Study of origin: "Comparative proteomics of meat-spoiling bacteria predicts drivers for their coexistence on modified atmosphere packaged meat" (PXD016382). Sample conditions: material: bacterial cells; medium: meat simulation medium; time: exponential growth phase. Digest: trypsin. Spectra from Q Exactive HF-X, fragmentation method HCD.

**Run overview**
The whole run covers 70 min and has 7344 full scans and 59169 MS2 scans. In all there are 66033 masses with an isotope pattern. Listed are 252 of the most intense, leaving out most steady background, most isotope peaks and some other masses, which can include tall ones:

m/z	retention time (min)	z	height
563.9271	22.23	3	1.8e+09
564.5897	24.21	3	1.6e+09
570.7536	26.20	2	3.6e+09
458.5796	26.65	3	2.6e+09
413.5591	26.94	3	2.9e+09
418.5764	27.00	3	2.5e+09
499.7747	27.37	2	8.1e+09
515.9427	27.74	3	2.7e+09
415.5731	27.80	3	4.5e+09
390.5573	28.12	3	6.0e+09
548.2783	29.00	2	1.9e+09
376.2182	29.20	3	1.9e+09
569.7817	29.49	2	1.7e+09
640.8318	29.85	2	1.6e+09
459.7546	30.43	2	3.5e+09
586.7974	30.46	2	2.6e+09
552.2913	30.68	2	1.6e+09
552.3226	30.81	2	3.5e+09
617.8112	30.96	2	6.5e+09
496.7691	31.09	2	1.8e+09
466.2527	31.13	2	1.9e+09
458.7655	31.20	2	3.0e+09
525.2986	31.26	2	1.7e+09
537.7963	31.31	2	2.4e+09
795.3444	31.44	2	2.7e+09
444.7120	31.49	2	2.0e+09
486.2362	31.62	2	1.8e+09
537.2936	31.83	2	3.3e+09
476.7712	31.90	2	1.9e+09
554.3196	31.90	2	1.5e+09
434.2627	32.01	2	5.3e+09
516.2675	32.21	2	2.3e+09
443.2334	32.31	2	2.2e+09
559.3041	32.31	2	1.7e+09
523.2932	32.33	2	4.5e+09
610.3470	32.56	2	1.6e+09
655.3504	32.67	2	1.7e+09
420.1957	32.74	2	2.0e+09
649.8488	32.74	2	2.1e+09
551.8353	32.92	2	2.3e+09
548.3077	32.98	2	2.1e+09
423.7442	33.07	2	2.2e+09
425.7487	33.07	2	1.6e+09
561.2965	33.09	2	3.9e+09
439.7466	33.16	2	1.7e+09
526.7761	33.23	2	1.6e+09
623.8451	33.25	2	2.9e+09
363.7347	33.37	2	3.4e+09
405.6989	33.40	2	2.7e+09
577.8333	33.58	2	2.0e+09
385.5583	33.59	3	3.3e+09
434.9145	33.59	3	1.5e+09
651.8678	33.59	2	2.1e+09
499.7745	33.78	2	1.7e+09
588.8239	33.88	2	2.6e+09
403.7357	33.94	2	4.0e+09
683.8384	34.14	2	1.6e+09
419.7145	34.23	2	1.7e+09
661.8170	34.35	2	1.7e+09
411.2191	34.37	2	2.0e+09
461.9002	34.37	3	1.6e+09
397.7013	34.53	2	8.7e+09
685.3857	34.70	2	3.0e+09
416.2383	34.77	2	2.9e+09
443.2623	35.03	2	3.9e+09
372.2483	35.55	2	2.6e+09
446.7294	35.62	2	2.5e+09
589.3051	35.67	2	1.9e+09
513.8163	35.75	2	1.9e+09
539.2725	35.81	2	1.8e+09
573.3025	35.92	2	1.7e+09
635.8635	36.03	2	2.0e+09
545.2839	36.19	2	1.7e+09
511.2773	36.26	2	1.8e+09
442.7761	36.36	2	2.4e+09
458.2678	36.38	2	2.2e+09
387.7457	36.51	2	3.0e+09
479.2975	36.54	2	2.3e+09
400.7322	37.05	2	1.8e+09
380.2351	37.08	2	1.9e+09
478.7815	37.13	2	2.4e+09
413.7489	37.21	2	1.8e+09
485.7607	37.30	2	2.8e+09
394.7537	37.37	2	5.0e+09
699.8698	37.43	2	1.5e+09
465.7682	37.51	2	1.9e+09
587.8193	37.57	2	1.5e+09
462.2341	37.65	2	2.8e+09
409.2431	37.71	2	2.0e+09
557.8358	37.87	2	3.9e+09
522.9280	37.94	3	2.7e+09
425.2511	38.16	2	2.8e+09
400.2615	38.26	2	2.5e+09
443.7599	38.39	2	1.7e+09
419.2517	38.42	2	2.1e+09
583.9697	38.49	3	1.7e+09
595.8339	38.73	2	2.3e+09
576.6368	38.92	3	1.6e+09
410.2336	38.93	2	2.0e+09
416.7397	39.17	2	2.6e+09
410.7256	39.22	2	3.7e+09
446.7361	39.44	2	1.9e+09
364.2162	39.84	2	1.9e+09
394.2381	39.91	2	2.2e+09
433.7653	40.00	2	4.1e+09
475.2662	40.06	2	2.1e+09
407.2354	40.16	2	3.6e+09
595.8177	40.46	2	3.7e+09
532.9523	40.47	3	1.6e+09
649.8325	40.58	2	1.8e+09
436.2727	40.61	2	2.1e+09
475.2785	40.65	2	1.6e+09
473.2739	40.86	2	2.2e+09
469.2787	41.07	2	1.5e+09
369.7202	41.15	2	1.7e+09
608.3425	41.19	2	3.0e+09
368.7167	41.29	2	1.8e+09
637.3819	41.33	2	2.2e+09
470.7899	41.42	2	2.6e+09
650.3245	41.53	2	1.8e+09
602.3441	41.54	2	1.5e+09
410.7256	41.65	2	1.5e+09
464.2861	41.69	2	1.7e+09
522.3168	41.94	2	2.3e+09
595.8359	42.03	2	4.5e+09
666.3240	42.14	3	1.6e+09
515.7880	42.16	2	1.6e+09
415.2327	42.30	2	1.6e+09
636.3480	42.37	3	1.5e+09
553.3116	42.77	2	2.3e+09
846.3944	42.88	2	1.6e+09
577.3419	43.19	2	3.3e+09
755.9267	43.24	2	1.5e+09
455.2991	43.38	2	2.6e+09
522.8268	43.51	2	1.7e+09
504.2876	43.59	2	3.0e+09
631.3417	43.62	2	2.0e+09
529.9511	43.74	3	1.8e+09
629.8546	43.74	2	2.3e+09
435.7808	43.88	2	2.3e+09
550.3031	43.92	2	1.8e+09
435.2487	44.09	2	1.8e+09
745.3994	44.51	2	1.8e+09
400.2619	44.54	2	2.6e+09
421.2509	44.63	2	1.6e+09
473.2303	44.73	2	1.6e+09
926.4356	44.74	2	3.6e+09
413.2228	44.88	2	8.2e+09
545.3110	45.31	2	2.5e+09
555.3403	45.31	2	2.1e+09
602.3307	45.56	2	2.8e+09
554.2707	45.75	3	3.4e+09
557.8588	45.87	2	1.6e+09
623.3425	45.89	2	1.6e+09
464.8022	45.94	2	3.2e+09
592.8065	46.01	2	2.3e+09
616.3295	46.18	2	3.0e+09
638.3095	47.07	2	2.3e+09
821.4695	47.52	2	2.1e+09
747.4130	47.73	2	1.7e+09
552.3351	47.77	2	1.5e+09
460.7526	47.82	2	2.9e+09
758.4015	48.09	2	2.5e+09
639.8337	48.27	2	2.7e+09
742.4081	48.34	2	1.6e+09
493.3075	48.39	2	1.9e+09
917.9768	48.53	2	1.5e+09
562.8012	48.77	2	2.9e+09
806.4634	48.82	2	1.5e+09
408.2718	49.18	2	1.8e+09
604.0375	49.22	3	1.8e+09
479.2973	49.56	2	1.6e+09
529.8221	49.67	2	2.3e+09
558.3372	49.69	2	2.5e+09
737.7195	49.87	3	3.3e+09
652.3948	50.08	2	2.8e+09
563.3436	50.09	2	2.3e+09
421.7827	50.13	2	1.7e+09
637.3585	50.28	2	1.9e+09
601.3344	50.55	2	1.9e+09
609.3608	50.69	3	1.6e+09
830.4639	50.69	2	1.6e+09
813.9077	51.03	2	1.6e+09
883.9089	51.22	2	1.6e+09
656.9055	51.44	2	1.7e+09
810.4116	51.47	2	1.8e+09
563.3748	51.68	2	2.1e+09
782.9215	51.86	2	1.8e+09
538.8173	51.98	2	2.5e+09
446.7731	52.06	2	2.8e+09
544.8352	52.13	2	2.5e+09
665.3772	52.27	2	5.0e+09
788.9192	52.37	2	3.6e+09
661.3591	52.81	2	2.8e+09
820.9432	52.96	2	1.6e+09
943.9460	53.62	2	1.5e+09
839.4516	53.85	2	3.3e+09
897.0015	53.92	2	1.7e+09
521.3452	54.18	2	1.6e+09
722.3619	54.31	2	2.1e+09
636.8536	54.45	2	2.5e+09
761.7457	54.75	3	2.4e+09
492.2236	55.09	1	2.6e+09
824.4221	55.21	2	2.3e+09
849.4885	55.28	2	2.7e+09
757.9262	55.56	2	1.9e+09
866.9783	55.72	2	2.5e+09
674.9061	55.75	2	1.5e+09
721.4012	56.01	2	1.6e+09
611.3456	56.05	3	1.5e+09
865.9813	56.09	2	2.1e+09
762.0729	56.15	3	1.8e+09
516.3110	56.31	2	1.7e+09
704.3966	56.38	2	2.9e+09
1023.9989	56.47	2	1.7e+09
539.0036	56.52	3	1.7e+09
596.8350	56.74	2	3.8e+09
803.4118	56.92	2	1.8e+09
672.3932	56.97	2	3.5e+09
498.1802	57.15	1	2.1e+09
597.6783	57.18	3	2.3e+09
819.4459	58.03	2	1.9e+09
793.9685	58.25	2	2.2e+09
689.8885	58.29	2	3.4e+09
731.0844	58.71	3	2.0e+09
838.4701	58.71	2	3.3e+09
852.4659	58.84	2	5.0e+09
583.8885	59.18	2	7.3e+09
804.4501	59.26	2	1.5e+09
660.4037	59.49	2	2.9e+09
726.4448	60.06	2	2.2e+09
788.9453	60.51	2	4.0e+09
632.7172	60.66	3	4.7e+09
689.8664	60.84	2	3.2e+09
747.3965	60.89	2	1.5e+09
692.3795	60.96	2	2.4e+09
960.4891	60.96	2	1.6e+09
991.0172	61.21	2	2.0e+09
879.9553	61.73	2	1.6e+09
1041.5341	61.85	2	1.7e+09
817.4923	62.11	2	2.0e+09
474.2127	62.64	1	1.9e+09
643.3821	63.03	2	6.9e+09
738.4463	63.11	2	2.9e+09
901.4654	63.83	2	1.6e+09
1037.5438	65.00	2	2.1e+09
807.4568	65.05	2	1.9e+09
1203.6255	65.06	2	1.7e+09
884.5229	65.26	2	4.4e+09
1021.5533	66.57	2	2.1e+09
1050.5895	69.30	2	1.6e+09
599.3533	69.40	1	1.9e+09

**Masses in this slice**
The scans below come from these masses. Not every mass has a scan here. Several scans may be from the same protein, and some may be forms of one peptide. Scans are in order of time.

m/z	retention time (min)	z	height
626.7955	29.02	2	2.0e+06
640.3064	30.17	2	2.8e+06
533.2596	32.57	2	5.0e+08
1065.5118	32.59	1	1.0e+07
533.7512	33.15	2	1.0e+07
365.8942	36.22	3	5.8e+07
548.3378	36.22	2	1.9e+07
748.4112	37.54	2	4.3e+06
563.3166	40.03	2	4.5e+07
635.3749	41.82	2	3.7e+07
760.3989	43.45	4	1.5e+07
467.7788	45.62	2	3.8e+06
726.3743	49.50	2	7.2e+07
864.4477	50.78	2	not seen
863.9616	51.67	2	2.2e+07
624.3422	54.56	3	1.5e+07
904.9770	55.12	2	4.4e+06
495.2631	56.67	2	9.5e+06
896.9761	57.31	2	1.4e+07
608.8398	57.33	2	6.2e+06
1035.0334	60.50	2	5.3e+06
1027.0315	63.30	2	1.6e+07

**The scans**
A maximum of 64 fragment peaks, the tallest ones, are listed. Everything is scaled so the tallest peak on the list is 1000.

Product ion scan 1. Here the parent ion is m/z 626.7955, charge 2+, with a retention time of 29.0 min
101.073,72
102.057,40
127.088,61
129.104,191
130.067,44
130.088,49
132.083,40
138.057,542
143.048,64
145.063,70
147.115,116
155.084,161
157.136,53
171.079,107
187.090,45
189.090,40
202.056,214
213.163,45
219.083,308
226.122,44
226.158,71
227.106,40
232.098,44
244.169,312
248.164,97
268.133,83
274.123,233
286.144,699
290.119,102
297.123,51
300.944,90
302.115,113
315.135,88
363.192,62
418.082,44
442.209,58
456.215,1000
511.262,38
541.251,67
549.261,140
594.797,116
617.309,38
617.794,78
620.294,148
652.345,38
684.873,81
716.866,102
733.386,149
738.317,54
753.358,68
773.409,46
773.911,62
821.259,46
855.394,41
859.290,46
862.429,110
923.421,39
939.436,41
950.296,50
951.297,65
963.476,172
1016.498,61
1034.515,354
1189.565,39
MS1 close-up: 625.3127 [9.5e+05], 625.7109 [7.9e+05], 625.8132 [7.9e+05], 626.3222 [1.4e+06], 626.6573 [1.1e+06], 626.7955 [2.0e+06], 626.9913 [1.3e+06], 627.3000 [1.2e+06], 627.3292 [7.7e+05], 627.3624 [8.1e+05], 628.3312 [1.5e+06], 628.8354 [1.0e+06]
Proposed sequence: AM(+15.99)ATELAGEDTK - strong
Peaks accounted for:
imm(E): 102.057
y1-H2O: 129.104
y1-NH3: 130.088
y1: 147.115
b2-CH4SO: 155.084
b2: 219.083
b3-CH4SO: 226.122
y2: 248.164
b3: 290.119
y3: 363.192
b5-CH4SO: 456.215
y5: 549.261
precursor-CH4SO++: 594.797
precursor-H2O++: 617.794
y6: 620.294
y7: 733.386
y8: 862.429
y9: 963.476
y10-H2O: 1016.498
y10: 1034.515

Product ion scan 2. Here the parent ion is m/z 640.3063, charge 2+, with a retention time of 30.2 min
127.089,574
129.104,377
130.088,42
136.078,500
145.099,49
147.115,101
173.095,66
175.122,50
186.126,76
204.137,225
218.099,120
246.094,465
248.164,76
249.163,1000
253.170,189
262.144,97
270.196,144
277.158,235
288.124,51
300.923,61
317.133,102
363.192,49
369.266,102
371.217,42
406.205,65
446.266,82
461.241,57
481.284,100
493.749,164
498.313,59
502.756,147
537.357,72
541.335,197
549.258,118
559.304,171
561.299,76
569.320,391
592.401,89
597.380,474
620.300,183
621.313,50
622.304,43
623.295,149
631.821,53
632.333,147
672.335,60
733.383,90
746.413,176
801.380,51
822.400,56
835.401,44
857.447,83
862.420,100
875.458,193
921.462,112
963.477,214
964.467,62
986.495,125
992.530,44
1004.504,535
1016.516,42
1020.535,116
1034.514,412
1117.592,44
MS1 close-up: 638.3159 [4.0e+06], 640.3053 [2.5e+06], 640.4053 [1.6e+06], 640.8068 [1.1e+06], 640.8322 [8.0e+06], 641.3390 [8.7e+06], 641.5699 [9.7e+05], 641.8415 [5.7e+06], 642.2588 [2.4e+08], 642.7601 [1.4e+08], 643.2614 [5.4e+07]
Relative to scan 1, the neutral mass is about 27.02 Da heavier. The peaks in common include that scan's y2, y3, y5, y6, y7, y8, y9 and y10. Shifted by that mass: scan 1's b3 to 317.133.
Proposed sequence: (+43.01)-AMATELAGEDTK - moderate
Peaks accounted for:
y1-H2O: 129.104
y1-NH3: 130.088
y1: 147.115
a2: 218.099
b2: 246.094
y2: 248.164
b3: 317.133
y3: 363.192
y5: 549.258
y6: 620.300
y7: 733.383
y8: 862.420
y9: 963.477
y10: 1034.514

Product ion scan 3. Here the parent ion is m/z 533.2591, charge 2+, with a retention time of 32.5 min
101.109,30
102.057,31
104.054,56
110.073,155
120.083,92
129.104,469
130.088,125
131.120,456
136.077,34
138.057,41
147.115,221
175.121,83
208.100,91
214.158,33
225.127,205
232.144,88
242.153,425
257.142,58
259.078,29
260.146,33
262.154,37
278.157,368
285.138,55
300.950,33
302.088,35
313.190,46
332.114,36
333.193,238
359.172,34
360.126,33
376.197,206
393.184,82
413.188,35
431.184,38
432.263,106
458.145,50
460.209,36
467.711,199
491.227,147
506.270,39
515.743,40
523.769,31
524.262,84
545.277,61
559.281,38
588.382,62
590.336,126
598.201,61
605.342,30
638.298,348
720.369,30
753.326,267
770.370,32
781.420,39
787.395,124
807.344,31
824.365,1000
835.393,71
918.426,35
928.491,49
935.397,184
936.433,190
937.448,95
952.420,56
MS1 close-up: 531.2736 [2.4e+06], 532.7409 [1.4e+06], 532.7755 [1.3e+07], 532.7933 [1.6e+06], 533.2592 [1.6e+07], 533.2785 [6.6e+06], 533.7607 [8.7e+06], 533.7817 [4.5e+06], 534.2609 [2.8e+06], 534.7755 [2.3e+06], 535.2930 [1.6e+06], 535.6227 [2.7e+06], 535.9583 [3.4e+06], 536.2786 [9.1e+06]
Proposed sequence: LQADFDNSR - very strong
Peaks accounted for:
imm(F): 120.083
y1: 175.121
a2: 214.158
b2-NH3: 225.127
b2: 242.153
y2: 262.154
b3: 313.190
y3-NH3: 359.172
y3: 376.197
y8-H2O++: 467.711
y4: 491.227
y5: 638.298
y6: 753.326
y7-NH3: 807.344
y7: 824.365
y8-NH3: 935.397
y8: 952.420

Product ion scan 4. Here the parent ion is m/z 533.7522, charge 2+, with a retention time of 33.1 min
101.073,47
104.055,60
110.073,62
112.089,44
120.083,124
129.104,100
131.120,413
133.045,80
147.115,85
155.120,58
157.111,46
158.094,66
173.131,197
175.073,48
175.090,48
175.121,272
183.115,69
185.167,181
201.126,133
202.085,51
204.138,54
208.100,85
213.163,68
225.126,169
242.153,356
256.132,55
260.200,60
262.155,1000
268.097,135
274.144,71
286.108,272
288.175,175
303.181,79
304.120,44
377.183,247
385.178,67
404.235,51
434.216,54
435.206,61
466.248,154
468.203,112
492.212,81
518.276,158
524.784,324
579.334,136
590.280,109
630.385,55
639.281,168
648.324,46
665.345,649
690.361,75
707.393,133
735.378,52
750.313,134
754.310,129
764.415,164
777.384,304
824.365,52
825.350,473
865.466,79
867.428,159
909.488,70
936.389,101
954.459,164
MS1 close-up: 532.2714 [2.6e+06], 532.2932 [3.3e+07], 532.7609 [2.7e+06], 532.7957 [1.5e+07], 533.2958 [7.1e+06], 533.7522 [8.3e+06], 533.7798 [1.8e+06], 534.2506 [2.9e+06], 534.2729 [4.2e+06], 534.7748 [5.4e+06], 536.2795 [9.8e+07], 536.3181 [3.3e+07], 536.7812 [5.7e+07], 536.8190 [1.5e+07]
Against scan 3, this peptide measures about 0.99 Da heavier. Recurring here: scan 3's b2, y1 and y2. Moved by the same mass: scan 3's y3 to 377.183, y4 to 492.212, y5 to 639.281, y6 to 754.310, y7 to 825.350.
Proposed sequence: LQADFDN(+0.98)SR - very strong
Peaks accounted for:
imm(Q): 101.073
imm(R-NH3): 112.089
imm(F): 120.083
y1-H2O: 157.111
y1-NH3: 158.094
y1: 175.121
b2-NH3: 225.126
b2: 242.153
y2: 262.155
y3: 377.183
y8-H2O++: 468.203
y4: 492.212
y5: 639.281
y6: 754.310
y7: 825.350
y8-NH3: 936.389

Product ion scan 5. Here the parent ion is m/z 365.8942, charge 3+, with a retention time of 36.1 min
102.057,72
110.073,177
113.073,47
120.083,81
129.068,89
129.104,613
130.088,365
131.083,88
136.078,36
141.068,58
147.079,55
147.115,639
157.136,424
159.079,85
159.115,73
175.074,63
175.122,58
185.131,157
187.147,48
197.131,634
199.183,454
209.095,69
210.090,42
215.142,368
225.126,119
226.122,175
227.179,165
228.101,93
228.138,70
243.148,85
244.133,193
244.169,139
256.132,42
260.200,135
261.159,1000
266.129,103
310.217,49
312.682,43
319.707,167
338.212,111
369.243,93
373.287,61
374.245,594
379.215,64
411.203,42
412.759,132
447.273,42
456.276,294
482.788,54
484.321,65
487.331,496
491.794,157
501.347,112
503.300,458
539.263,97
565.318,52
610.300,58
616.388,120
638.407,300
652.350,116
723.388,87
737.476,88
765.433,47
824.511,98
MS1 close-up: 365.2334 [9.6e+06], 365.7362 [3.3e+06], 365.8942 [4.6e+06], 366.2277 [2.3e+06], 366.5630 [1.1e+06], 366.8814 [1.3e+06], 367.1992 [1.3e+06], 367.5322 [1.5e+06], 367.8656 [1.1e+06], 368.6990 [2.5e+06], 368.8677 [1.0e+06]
Proposed sequence: LASSVHQLLK - very strong
Peaks accounted for:
imm(H): 110.073
y1-H2O: 129.104
y1-NH3: 130.088
y1: 147.115
a2: 157.136
b2: 185.131
y3++: 187.147
a3: 244.169
y2: 260.200
y5++: 319.707
y6++: 369.243
y3: 373.287
HQL internal: 379.215
SSVH internal: 411.203
y7++: 412.759
y8-H2O++: 447.273
y8++: 456.276
y9-H2O++: 482.788
y4-NH3: 484.321
y9++: 491.794
y4: 501.347
y5: 638.407
b7: 723.388
y6: 737.476
y7: 824.511

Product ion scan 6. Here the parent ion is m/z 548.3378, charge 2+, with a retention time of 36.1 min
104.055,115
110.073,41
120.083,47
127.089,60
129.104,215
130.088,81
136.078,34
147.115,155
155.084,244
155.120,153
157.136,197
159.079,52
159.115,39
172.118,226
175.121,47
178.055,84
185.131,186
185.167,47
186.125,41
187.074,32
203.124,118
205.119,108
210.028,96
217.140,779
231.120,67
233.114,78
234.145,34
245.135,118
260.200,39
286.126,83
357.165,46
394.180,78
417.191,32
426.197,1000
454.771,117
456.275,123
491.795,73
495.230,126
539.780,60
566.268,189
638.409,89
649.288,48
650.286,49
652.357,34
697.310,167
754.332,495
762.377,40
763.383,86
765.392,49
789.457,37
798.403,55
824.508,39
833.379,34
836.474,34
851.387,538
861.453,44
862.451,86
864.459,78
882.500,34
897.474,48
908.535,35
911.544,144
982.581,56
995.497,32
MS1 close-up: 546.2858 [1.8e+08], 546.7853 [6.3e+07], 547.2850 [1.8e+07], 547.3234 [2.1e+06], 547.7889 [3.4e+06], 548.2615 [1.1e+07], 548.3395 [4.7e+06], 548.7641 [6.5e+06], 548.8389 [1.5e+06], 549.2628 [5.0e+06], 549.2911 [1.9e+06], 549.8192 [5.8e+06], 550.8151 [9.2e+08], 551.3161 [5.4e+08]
Same neutral mass as scan 5, at another charge and at about the same time. Recurring here: that scan's b2, y1, y2, y5, y7, y8++ and y9++.
Proposed sequence: LASSVHQLLK - very strong
Peaks accounted for:
imm(H): 110.073
y1-H2O: 129.104
y1-NH3: 130.088
y1: 147.115
a2: 157.136
b2: 185.131
y2: 260.200
y8++: 456.275
y9++: 491.795
y5: 638.409
y7: 824.508
b8: 836.474
y8: 911.544
y9: 982.581

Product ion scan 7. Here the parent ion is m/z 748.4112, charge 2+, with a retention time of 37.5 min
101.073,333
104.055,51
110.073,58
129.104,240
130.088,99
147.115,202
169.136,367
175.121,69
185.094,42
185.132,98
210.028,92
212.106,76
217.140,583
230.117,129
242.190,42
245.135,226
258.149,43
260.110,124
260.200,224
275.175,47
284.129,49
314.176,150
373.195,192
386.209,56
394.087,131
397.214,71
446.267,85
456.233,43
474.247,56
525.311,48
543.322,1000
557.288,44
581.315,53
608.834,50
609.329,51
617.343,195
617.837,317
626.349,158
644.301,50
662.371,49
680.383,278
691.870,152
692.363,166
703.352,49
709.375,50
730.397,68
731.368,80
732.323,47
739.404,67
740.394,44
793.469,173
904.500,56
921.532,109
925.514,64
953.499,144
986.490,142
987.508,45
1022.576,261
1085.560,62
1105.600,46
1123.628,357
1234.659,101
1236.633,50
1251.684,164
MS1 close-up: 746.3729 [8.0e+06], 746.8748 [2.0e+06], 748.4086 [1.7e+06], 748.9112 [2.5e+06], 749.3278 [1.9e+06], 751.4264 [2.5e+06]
Proposed sequence: LMQTTQLHPGELK - very strong
Peaks accounted for:
imm(Q): 101.073
imm(M): 104.055
imm(H): 110.073
y1-H2O: 129.104
y1-NH3: 130.088
y1: 147.115
QT-H2O internal: 212.106
a2: 217.140
QT internal: 230.117
y2-H2O: 242.190
b2: 245.135
MQ internal: 260.110
y2: 260.200
PGE internal: 284.129
b3: 373.195
PGEL internal: 397.214
y4: 446.267
b4-H2O: 456.233
b4: 474.247
y5-H2O: 525.311
y5: 543.322
b5-H2O: 557.288
y11-H2O++: 617.343
y11-NH3++: 617.837
y11++: 626.349
y6-H2O: 662.371
y6: 680.383
y12++: 691.870
b6: 703.352
precursor-H2O++: 739.404
y7: 793.469
y8-NH3: 904.500
y8: 921.532
b8: 953.499
y9: 1022.576
y10: 1123.628
y11-NH3: 1234.659
b11: 1236.633
y11: 1251.684

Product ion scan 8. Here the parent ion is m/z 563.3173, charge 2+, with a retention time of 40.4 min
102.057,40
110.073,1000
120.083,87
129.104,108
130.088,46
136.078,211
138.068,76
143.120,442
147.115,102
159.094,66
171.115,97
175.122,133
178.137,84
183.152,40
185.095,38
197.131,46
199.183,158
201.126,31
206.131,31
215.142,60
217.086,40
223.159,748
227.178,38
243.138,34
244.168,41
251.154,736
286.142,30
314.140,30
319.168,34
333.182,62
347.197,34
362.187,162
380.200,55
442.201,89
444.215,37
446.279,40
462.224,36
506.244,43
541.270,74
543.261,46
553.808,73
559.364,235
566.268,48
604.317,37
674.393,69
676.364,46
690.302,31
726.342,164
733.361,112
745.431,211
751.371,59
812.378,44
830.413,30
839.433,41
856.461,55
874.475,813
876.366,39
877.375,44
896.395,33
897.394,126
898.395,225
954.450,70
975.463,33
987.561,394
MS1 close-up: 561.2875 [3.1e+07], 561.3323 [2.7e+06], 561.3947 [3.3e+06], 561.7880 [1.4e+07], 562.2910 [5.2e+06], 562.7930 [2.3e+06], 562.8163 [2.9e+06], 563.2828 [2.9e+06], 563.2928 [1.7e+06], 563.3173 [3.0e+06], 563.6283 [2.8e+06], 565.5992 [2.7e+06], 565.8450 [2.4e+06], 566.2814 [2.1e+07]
Proposed sequence: HLEADLASIR picked at isotope +1 - strong
Peaks accounted for:
imm(E): 102.057
imm(H): 110.073
y1: 175.122
SI internal: 201.126
LE-CO internal: 215.142
a2: 223.159
LE internal: 243.138
b2: 251.154
b3-H2O: 362.187
b3: 380.200
y4: 446.279
precursor-H2O++: 553.808
y5: 559.364
b5: 566.268
y6: 674.393
y7: 745.431
y8-H2O: 856.461
y8: 874.475
y9: 987.561
Likely co-fragmented peptide: GIDYSEIAEK (2+, m/z 562.79): y1 147.115, b2 171.115, b3 286.142, y3 347.197, y6 676.364, y8 954.450

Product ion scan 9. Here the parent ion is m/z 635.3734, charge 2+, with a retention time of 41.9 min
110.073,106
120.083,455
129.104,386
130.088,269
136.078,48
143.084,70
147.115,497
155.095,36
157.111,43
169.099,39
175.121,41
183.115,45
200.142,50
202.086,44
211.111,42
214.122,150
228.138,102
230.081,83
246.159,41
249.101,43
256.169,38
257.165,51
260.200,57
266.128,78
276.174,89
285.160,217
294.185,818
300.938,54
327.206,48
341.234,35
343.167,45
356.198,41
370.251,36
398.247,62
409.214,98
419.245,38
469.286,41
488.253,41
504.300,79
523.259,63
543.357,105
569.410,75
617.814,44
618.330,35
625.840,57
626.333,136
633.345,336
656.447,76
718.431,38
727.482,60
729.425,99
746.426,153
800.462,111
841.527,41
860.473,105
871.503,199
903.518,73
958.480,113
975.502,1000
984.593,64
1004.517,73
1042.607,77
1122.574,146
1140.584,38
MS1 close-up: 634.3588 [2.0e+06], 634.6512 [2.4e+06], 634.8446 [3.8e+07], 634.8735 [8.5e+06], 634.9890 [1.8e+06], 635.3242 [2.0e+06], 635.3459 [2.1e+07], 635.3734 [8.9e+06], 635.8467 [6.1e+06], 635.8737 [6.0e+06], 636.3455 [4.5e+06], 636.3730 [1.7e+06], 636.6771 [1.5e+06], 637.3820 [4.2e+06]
Proposed sequence: LNSNNASPLVLK - strong
Peaks accounted for:
y1-H2O: 129.104
y1-NH3: 130.088
y1: 147.115
a2: 200.142
b2-NH3: 211.111
b2: 228.138
y2: 260.200
y9-H2O++: 469.286
y5: 569.410
y6: 656.447
y7: 727.482
y8: 841.527
y10: 1042.607
Likely co-fragmented peptide: AAAAIAAGEPLSVK (2+, m/z 634.86): b2 143.084, b3 214.122, b4 285.160, b5 398.247, y5 543.357, y7 729.425, y8 800.462, y9 871.503, y10 984.593

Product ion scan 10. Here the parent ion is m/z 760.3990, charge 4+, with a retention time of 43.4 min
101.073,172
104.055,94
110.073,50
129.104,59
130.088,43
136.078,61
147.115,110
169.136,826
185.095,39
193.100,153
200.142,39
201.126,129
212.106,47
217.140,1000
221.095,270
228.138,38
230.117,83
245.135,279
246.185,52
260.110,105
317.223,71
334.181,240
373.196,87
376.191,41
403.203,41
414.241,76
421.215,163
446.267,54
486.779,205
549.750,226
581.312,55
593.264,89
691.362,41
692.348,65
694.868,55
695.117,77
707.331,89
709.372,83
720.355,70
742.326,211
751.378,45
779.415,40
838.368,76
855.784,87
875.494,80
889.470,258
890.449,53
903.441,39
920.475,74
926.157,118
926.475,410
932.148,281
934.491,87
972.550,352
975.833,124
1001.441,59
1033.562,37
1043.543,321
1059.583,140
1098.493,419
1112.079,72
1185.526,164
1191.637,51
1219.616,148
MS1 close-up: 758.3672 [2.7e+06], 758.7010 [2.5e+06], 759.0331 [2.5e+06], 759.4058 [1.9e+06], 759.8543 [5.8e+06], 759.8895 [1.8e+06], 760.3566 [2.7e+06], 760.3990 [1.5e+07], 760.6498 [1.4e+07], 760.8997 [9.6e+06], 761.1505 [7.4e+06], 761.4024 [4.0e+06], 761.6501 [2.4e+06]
Against scan 7, this peptide measures about 1542.76 Da heavier. The peaks in common include that scan's b2, b3 and y1.
Proposed sequence: LMQTTQLHPGELKDQVC(+57.02)SPGGTTIEAVK - very strong
Peaks accounted for:
imm(Q): 101.073
imm(M): 104.055
imm(H): 110.073
y1-H2O: 129.104
y1-NH3: 130.088
y1: 147.115
SP internal: 185.095
QV-CO internal: 200.142
PGG internal: 212.106
a2: 217.140
QV internal: 228.138
QT internal: 230.117
b2: 245.135
y2: 246.185
MQ internal: 260.110
y3: 317.223
b3: 373.196
y4: 446.267
y10++: 486.779
y22+++: 779.415
y24+++: 855.784
y9: 875.494
y25+++: 889.470
y26+++: 932.148
y10: 972.550
y27+++: 975.833
y20++: 1043.543
y11: 1059.583
y21++: 1112.079
y12: 1219.616
Likely co-fragmented peptide: GYLSPYMSTDQEK (2+, m/z 759.85): b2 221.095, b3 334.181, b4 421.215, y6 707.331, y7 838.368, y8 1001.441, y9 1098.493, y10 1185.526

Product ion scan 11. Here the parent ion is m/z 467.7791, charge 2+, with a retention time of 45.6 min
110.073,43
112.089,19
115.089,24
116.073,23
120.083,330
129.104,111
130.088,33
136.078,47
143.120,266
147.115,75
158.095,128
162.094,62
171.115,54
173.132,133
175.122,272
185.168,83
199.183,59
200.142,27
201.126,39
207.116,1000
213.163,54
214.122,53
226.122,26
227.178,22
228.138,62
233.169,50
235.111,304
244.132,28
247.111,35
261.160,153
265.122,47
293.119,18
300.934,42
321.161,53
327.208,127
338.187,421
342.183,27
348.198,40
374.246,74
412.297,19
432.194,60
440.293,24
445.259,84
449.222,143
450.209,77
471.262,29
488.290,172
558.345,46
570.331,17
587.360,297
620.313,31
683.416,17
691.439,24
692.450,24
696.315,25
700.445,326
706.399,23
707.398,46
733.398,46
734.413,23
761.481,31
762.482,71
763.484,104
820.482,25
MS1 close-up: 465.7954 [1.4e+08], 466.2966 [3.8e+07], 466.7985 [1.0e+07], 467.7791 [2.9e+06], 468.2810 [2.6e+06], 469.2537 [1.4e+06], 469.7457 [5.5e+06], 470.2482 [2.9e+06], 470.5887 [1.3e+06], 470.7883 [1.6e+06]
Proposed sequence: SFIVNLNK - very strong
Peaks accounted for:
imm(F): 120.083
y1-H2O: 129.104
y1-NH3: 130.088
y1: 147.115
IV-CO internal: 185.168
NL-CO internal: 200.142
a2: 207.116
IV internal: 213.163
VN internal: 214.122
NL internal: 228.138
b2: 235.111
y2-NH3: 244.132
y2: 261.160
IVN internal: 327.208
NLN internal: 342.183
b3: 348.198
y3: 374.246
IVNL internal: 440.293
y4-NH3: 471.262
y4: 488.290
y5-NH3: 570.331
y5: 587.360
y6-NH3: 683.416
y6: 700.445

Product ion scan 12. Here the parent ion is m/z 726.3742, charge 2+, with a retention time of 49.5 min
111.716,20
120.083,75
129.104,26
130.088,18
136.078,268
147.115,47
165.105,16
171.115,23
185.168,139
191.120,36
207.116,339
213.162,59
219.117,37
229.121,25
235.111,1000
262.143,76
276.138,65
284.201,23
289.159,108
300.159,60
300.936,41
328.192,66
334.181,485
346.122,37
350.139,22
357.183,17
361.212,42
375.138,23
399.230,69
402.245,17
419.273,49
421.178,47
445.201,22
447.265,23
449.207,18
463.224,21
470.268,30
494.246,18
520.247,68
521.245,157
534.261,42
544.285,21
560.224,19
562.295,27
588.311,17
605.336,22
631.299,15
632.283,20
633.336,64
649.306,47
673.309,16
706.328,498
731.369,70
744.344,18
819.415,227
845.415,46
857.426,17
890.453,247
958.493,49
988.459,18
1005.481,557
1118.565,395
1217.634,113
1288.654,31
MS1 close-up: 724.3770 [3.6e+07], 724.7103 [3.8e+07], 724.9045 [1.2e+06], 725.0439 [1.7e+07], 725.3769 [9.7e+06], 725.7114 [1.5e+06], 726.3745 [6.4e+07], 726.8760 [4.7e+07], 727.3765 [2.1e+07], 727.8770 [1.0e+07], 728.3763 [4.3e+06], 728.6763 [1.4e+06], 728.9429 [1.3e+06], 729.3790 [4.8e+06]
Proposed sequence: YAVIDAIGQC(+57.02)VDK - very strong
Peaks accounted for:
y1-H2O: 129.104
y1-NH3: 130.088
imm(Y): 136.078
y1: 147.115
AV internal: 171.115
VI-CO internal: 185.168
a2: 207.116
VI internal: 213.162
ID internal: 229.121
b2: 235.111
y2: 262.143
AVI internal: 284.201
IDA internal: 300.159
VID internal: 328.192
b3: 334.181
GQC(+57.02) internal: 346.122
DAIG internal: 357.183
y3: 361.212
C(+57.02)VD internal: 375.138
AVID internal: 399.230
a4: 419.273
b4: 447.265
y4: 521.245
b5-H2O: 544.285
b5: 562.295
a6: 605.336
y5-H2O: 631.299
y5-NH3: 632.283
b6: 633.336
y5: 649.306
y6: 706.328
y7: 819.415
y8: 890.453
y9-NH3: 988.459
y9: 1005.481
y10: 1118.565
y11: 1217.634

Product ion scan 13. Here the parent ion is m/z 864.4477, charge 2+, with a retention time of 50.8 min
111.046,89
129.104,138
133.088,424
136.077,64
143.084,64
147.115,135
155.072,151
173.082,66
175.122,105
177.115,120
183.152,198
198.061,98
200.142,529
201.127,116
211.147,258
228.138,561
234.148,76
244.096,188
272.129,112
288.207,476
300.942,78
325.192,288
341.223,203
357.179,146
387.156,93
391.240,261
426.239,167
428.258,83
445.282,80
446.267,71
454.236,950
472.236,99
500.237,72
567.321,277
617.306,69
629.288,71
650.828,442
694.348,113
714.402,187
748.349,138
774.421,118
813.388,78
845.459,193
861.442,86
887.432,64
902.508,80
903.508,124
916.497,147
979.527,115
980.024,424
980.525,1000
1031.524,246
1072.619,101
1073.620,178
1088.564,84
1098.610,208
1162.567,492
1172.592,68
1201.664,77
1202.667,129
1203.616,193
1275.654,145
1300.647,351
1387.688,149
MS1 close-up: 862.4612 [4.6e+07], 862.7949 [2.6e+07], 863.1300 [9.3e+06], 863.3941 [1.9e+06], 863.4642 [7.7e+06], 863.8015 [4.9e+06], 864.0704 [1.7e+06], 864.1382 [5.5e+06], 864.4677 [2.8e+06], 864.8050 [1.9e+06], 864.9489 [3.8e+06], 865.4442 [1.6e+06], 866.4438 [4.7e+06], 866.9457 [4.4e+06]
Proposed sequence: NIISPN(+0.98)NLIMSGGSGPR - moderate
Peaks accounted for:
y1: 175.122
a2: 200.142
b2: 228.138
b3: 341.223
b4: 428.258
y7: 617.306
y13++: 650.828
y14++: 694.348
y8: 748.349
y9: 861.442
y11: 1088.564
y13: 1300.647
y14: 1387.688

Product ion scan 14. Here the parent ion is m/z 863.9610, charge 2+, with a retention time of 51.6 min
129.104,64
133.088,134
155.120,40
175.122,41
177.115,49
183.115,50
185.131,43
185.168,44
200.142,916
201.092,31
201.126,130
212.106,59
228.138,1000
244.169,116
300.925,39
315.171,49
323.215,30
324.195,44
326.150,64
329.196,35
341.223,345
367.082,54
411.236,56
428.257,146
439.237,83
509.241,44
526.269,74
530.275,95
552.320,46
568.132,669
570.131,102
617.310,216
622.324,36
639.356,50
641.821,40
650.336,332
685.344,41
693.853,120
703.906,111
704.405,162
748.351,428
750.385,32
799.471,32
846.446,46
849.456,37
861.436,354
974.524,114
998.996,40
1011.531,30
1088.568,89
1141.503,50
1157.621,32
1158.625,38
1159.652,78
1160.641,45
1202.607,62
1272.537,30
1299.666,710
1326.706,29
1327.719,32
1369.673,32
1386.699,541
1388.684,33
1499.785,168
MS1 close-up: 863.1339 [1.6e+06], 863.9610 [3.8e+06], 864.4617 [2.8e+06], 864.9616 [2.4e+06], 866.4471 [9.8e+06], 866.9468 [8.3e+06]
Proposed sequence: NIISPNNLIMSGGSGPR - very strong
Peaks accounted for:
y1: 175.122
IS-H2O internal: 183.115
a2: 200.142
IS internal: 201.126
PN internal: 212.106
b2: 228.138
b3-H2O: 323.215
b3-NH3: 324.195
PNN internal: 326.150
y3: 329.196
b3: 341.223
b4: 428.257
PNNL internal: 439.237
y6: 530.275
PNNLI internal: 552.320
y7: 617.310
b6-NH3: 622.324
b6: 639.356
y13-NH3++: 641.821
y13++: 650.336
y14-NH3++: 685.344
y14++: 693.853
y8: 748.351
b8-NH3: 849.456
y9: 861.436
y10: 974.524
y11: 1088.568
y12: 1202.607
y13: 1299.666
y14-NH3: 1369.673
y14: 1386.699
y15: 1499.785

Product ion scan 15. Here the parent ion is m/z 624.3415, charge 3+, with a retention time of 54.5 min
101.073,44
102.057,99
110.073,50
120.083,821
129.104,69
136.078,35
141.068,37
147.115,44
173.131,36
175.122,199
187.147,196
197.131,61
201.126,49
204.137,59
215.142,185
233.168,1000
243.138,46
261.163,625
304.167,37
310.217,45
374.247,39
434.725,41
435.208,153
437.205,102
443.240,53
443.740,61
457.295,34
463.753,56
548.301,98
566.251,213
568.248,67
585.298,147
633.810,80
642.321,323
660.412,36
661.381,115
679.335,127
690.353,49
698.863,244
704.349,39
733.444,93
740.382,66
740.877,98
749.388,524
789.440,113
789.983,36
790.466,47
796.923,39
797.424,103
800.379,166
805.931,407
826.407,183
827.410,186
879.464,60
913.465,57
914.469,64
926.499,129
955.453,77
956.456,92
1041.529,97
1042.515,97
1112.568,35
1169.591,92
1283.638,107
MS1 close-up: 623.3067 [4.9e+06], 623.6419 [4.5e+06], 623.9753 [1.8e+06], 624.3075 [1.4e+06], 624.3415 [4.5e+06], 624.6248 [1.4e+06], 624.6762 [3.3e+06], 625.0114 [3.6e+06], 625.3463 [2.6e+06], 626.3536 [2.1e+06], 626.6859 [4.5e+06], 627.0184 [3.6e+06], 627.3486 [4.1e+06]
Proposed sequence: LFITLNGADHQLIMER - very strong
Peaks accounted for:
imm(Q): 101.073
imm(E): 102.057
imm(H): 110.073
imm(F): 120.083
y1: 175.122
a2: 233.168
b2: 261.163
y2: 304.167
b3: 374.247
y3: 435.208
y7++: 463.753
y10++: 585.298
y11-NH3++: 633.810
y11++: 642.321
y5: 661.381
y12-NH3++: 690.353
y12++: 698.863
y13-H2O++: 740.382
y13-NH3++: 740.877
y13++: 749.388
y6: 789.440
y14-H2O++: 796.923
y14-NH3++: 797.424
y14++: 805.931
y15++: 879.464
y7: 926.499
y8: 1041.529
y9: 1112.568
y10: 1169.591
y11: 1283.638
Likely co-fragmented peptide: LTNHGYNIEFIEMMR (3+, m/z 623.31): b2 215.142, y3 437.205, y4 566.251, y5 679.335, b7 800.379, y6 826.407, b8 913.465, y7 955.453, b9 1042.515

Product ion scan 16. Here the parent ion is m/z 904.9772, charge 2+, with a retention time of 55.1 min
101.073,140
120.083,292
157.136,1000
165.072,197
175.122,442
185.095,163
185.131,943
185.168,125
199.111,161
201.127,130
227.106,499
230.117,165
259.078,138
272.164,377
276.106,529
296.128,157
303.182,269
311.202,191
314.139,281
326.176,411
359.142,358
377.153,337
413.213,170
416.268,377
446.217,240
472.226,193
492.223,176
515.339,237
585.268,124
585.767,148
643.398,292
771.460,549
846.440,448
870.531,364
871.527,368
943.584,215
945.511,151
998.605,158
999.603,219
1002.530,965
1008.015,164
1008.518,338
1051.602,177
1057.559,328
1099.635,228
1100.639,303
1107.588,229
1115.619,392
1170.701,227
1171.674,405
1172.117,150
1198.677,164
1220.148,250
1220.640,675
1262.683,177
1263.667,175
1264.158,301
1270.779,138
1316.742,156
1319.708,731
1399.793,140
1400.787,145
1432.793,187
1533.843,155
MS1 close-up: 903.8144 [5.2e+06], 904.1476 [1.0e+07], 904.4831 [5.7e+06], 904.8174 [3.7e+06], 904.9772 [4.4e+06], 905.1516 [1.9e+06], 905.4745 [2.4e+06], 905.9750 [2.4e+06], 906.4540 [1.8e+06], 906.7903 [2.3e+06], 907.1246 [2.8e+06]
Proposed sequence: M(+15.99)QTIGFIGVGNMGGAIAR - very strong
Peaks accounted for:
imm(Q): 101.073
imm(F): 120.083
y1: 175.122
b2-NH3: 259.078
b2: 276.106
b3-H2O: 359.142
b3: 377.153
b4-H2O: 472.226
y9: 846.440
y10: 945.511
y11: 1002.530
y12: 1115.619
y13: 1262.683
y14: 1319.708
y15: 1432.793
y16: 1533.843
Likely co-fragmented peptide: ALSPEVVGEEHYEVATQVQQVLQR (3+, m/z 903.81): b2 185.131, b3 272.164, y2 303.182, y3 416.268, y4 515.339, y5 643.398, y6 771.460, y7 870.531, y9 1099.635

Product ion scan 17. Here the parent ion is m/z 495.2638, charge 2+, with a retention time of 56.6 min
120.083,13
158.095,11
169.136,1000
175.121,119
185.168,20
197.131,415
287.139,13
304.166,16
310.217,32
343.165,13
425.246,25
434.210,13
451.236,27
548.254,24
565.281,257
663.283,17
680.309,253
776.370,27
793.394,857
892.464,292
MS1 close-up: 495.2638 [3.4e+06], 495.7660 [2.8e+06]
Proposed sequence: PVLDNFER - very strong
Peaks accounted for:
imm(F): 120.083
y1-NH3: 158.095
a2: 169.136
y1: 175.121
b2: 197.131
y2-NH3: 287.139
y2: 304.166
b3: 310.217
LDN internal: 343.165
b4: 425.246
y3-NH3: 434.210
y3: 451.236
y4-NH3: 548.254
y4: 565.281
y5-NH3: 663.283
y5: 680.309
y6-NH3: 776.370
y6: 793.394
y7: 892.464

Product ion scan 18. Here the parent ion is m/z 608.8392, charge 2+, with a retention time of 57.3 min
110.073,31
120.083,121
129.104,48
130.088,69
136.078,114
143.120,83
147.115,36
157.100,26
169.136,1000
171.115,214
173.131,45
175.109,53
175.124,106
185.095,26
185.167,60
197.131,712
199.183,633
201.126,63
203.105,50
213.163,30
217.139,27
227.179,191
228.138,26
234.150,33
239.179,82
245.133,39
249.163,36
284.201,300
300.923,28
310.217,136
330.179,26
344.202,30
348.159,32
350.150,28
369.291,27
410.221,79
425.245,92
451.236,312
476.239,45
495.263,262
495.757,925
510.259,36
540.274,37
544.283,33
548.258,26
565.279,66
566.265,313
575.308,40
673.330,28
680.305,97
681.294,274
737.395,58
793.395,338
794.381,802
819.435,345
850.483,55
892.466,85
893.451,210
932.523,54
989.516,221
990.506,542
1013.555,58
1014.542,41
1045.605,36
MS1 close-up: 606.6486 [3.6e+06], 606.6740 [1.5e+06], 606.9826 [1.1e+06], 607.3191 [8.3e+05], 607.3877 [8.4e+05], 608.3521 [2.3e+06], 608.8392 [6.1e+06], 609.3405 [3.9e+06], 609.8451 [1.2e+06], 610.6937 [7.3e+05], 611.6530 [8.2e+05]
Proposed sequence: LLPVLDN(+0.98)FER - very strong
Peaks accounted for:
imm(F): 120.083
PV-CO internal: 169.136
y1: 175.124
VL-CO internal: 185.167
PV internal: 197.131
a2: 199.183
VL internal: 213.163
b2: 227.179
LPV internal: 310.217
PVLD internal: 425.245
y3: 451.236
y8++: 495.757
PVLDN(+0.98) internal: 540.274
y4-H2O: 548.258
y4: 566.265
y5: 681.294
y6: 794.381
y7: 893.451
y8: 990.506

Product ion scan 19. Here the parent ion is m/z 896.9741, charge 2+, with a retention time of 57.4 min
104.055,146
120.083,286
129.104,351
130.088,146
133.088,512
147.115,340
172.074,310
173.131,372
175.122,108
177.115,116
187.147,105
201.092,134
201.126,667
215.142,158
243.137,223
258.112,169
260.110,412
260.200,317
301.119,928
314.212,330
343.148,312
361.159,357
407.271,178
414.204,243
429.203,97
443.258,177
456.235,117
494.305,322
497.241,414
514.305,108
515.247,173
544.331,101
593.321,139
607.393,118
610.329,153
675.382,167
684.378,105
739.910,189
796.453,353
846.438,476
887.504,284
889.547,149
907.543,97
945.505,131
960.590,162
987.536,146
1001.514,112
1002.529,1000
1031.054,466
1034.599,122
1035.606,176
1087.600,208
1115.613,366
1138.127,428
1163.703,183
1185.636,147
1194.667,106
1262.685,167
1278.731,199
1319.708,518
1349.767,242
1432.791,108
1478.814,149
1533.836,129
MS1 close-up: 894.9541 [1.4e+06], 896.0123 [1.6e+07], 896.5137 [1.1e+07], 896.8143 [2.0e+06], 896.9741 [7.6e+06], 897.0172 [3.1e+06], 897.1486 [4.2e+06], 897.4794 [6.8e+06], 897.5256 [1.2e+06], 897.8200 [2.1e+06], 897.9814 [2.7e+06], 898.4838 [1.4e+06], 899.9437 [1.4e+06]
Against scan 16, this peptide measures about 16.01 Da lighter. Shared peaks include that scan's y9, y10, y11, y12, y13, y14, y15 and y16.
Proposed sequence: MQTIGFIGVGNMGGAIAR - very strong
Peaks accounted for:
imm(M): 104.055
imm(F): 120.083
y1: 175.122
b2: 260.110
b3-H2O: 343.148
b3: 361.159
b4-H2O: 456.235
y6: 544.331
y9: 846.438
y10: 945.505
y11: 1002.529
y12: 1115.613
y13: 1262.685
y14: 1319.708
y15: 1432.791
y16: 1533.836
Likely co-fragmented peptide: SLLEADKQDLALSFLK (2+, m/z 896.01): y1 147.115, b2 201.126, y2 260.200, b3 314.212, y3 407.271, b4 443.258, y4 494.305, y5 607.393, y9 1034.599

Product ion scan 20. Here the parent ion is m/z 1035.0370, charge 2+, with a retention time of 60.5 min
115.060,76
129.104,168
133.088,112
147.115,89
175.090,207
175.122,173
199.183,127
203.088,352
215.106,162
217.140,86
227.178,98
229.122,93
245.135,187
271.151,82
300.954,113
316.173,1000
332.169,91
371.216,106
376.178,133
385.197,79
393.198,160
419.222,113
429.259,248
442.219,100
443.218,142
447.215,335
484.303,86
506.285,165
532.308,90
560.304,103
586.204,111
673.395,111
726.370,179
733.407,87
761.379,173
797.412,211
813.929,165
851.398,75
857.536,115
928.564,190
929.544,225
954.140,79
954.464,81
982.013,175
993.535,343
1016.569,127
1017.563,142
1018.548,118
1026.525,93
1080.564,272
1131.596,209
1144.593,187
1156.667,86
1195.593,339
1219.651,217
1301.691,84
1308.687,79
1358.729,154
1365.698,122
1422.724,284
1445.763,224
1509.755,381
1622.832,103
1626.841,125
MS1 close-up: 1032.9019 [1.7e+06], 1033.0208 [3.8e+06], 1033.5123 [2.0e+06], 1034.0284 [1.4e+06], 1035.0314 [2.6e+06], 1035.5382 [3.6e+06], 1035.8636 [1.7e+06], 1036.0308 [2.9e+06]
Proposed sequence: AMLMLSGGIDSPVAGYLAM(+15.99)R - strong
Peaks accounted for:
a2: 175.090
y1: 175.122
b2: 203.088
ML-CO internal: 217.140
ID internal: 229.122
ML internal: 245.135
b3: 316.173
MLS internal: 332.169
MLM internal: 376.178
y3: 393.198
a4: 419.222
b4: 447.215
y4: 506.285
a5: 532.308
b5: 560.304
y6: 726.370
y7-CH4SO: 733.407
b8: 761.379
y7: 797.412
y9: 993.535
y10-CH4SO: 1016.569
precursor-NH3++: 1026.525
y10: 1080.564
y11-CH4SO: 1131.596
y11: 1195.593
y12: 1308.687
y14-CH4SO: 1358.729
y13: 1365.698
y14: 1422.724
y15-CH4SO: 1445.763
y15: 1509.755
y16: 1622.832

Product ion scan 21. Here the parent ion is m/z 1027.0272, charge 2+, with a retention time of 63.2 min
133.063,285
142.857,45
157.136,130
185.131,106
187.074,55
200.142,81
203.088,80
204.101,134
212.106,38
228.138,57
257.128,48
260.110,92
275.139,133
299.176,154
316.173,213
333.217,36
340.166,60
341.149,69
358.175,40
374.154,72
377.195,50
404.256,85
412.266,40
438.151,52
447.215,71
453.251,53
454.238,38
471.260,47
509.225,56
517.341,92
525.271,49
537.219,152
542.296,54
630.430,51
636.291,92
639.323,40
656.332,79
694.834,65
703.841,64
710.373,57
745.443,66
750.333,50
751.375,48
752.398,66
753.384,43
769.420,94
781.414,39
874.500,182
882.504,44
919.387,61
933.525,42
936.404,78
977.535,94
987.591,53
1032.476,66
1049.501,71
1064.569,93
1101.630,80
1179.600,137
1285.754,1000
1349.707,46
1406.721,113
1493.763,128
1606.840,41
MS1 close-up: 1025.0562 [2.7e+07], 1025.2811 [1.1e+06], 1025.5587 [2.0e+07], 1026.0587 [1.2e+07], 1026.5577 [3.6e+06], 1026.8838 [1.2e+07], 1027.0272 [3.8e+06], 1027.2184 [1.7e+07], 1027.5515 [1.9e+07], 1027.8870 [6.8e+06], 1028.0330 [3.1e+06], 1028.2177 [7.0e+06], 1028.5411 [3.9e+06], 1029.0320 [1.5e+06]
Compared with scan 20, the neutral mass is about 16.02 Da lighter. The peaks in common include scan 20's b2, b3 and b4. Shifted by that mass: that scan's y9 to 977.535, y10 to 1064.569, y13 to 1349.707, y14 to 1406.721, y15 to 1493.763.
Proposed sequence: AMLMLSGGIDSPVAGYLAMR - strong
Peaks accounted for:
b2: 203.088
b3: 316.173
b4: 447.215
b5-H2O: 542.296
y6: 710.373
y7: 781.414
y9: 977.535
y10: 1064.569
y11: 1179.600
y13: 1349.707
y14: 1406.721
y15: 1493.763
y16: 1606.840

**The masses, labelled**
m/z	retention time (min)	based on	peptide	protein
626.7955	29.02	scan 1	AM(+15.99)ATELAGEDTK	grpE
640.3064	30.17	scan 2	(+43.01)-AMATELAGEDTK (uncertain)	grpE, if the peptide is right
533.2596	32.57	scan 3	LQADFDNSR	grpE
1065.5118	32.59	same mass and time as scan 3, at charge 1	LQADFDNSR	grpE
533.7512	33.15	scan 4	LQADFDN(+0.98)SR	grpE
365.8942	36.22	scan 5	LASSVHQLLK	trmG
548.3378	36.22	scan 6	LASSVHQLLK	trmG
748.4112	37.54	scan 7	LMQTTQLHPGELK	proC
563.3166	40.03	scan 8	HLEADLASIR picked at isotope +1	ndk
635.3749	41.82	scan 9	LNSNNASPLVLK	NUDIX domain-containing protein (A0A1D2L5I8)
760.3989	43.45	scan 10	LMQTTQLHPGELKDQVC(+57.02)SPGGTTIEAVK	proC
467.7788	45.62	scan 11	SFIVNLNK	lytT
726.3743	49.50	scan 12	YAVIDAIGQC(+57.02)VDK	proC
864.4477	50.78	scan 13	NIISPN(+0.98)NLIMSGGSGPR (uncertain)	proC, if the peptide is right
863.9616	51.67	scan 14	NIISPNNLIMSGGSGPR	proC
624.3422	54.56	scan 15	LFITLNGADHQLIMER	trmG
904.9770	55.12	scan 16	M(+15.99)QTIGFIGVGNMGGAIAR	proC
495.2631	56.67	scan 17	PVLDNFER	grpE
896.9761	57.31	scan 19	MQTIGFIGVGNMGGAIAR	proC
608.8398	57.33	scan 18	LLPVLDN(+0.98)FER	grpE
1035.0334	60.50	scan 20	AMLMLSGGIDSPVAGYLAM(+15.99)R	trmG
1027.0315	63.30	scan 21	AMLMLSGGIDSPVAGYLAMR	trmG

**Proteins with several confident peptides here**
- Scans 1, 3, 4, 17 and 18: 4 peptides of Protein GrpE (grpE, A0A1D2LDY7). These scans cover residues 61-69 and 91-112 of its 189 residues. Scan 2 may belong here too.
- Scans 5, 6, 15, 20 and 21: 3 peptides of Probable tRNA sulfurtransferase (trmG, A0A2X0SE64). These scans cover residues 28-37, 51-66 and 182-201 of its 405 residues.
- Scans 7, 10, 12, 14, 16 and 19: 5 peptides of Pyrroline-5-carboxylate reductase (proC, A0A1D2LJ51). These scans cover residues 1-18, 24-40, 214-241 and 250-262 of its 265 residues. Scan 13 may belong here too.